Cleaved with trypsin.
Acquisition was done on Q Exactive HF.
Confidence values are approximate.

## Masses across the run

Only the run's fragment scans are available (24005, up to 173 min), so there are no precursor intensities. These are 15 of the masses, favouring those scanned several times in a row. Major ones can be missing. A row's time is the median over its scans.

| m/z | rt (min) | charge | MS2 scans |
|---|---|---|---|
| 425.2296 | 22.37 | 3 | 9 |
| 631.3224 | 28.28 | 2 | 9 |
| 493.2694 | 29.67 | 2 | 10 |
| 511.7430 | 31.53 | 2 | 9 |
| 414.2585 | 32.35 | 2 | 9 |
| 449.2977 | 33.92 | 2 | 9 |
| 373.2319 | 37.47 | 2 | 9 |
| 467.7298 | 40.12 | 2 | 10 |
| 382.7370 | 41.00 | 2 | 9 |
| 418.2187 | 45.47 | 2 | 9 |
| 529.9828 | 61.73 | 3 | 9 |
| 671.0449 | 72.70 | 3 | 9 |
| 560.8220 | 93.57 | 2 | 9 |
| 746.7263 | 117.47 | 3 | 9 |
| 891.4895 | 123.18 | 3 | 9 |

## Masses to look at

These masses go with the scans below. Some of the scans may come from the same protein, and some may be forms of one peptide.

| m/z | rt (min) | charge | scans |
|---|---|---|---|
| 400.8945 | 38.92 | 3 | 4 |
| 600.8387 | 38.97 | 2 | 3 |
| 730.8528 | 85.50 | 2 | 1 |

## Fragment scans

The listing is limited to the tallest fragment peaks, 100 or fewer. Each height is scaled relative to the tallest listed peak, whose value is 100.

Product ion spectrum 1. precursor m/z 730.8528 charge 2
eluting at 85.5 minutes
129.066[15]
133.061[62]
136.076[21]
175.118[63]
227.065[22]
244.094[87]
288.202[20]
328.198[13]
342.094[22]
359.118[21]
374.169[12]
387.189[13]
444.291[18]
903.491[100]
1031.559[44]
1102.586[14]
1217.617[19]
Leading candidate: DQDAGAPEFLELR
Confidence in the match: 99%
Ions assigned:
* 129.07 = int(AG)
* 175.12 = y1
* 227.07 = b2-NH3
* 244.09 = b2
* 288.20 = y2
* 342.09 = b3-NH3
* 359.12 = b3
* 374.17 = int(PEF)
* 903.49 = y7
* 1031.56 = y9
* 1102.59 = y10
* 1217.62 = y11

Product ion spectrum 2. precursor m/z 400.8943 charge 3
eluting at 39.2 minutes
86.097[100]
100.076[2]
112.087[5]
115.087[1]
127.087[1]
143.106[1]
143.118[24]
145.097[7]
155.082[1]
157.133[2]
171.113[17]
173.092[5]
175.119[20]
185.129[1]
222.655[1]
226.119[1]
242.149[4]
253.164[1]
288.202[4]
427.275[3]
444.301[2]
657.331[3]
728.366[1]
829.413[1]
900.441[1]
Leading candidate: VAAIEDASRLR
Confidence in the match: 98%
Ions assigned:
* 86.10 = imm L/I
* 112.09 = imm R-NH3
* 143.12 = a2
* 157.13 = int(AI-CO)
* 171.11 = b2
* 175.12 = y1
* 185.13 = int(AI)
* 222.66 = y3++
* 242.15 = b3
* 288.20 = y2
* 427.28 = y3-NH3
* 444.30 = y3
* 829.41 = y7-NH3

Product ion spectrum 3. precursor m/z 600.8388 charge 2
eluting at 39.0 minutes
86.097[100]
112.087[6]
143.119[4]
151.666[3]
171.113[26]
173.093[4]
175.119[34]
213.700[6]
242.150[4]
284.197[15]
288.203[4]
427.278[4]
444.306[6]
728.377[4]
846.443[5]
The same neutral mass as scan 2, at another charge and at about the same time. Recurring here: that scan's b2, b3, y1, y2 and y3.
Leading candidate: VAAIEDASRLR
Confidence in the match: 95%
Ions assigned:
* 86.10 = imm L/I
* 112.09 = imm R-NH3
* 143.12 = a2
* 171.11 = b2
* 175.12 = y1
* 242.15 = b3
* 288.20 = y2
* 427.28 = y3-NH3
* 444.31 = y3
* 846.44 = y7

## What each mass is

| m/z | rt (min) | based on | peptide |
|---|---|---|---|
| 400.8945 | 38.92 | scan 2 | VAAIEDASRLR |
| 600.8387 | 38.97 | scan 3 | VAAIEDASRLR |
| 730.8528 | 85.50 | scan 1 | DQDAGAPEFLELR |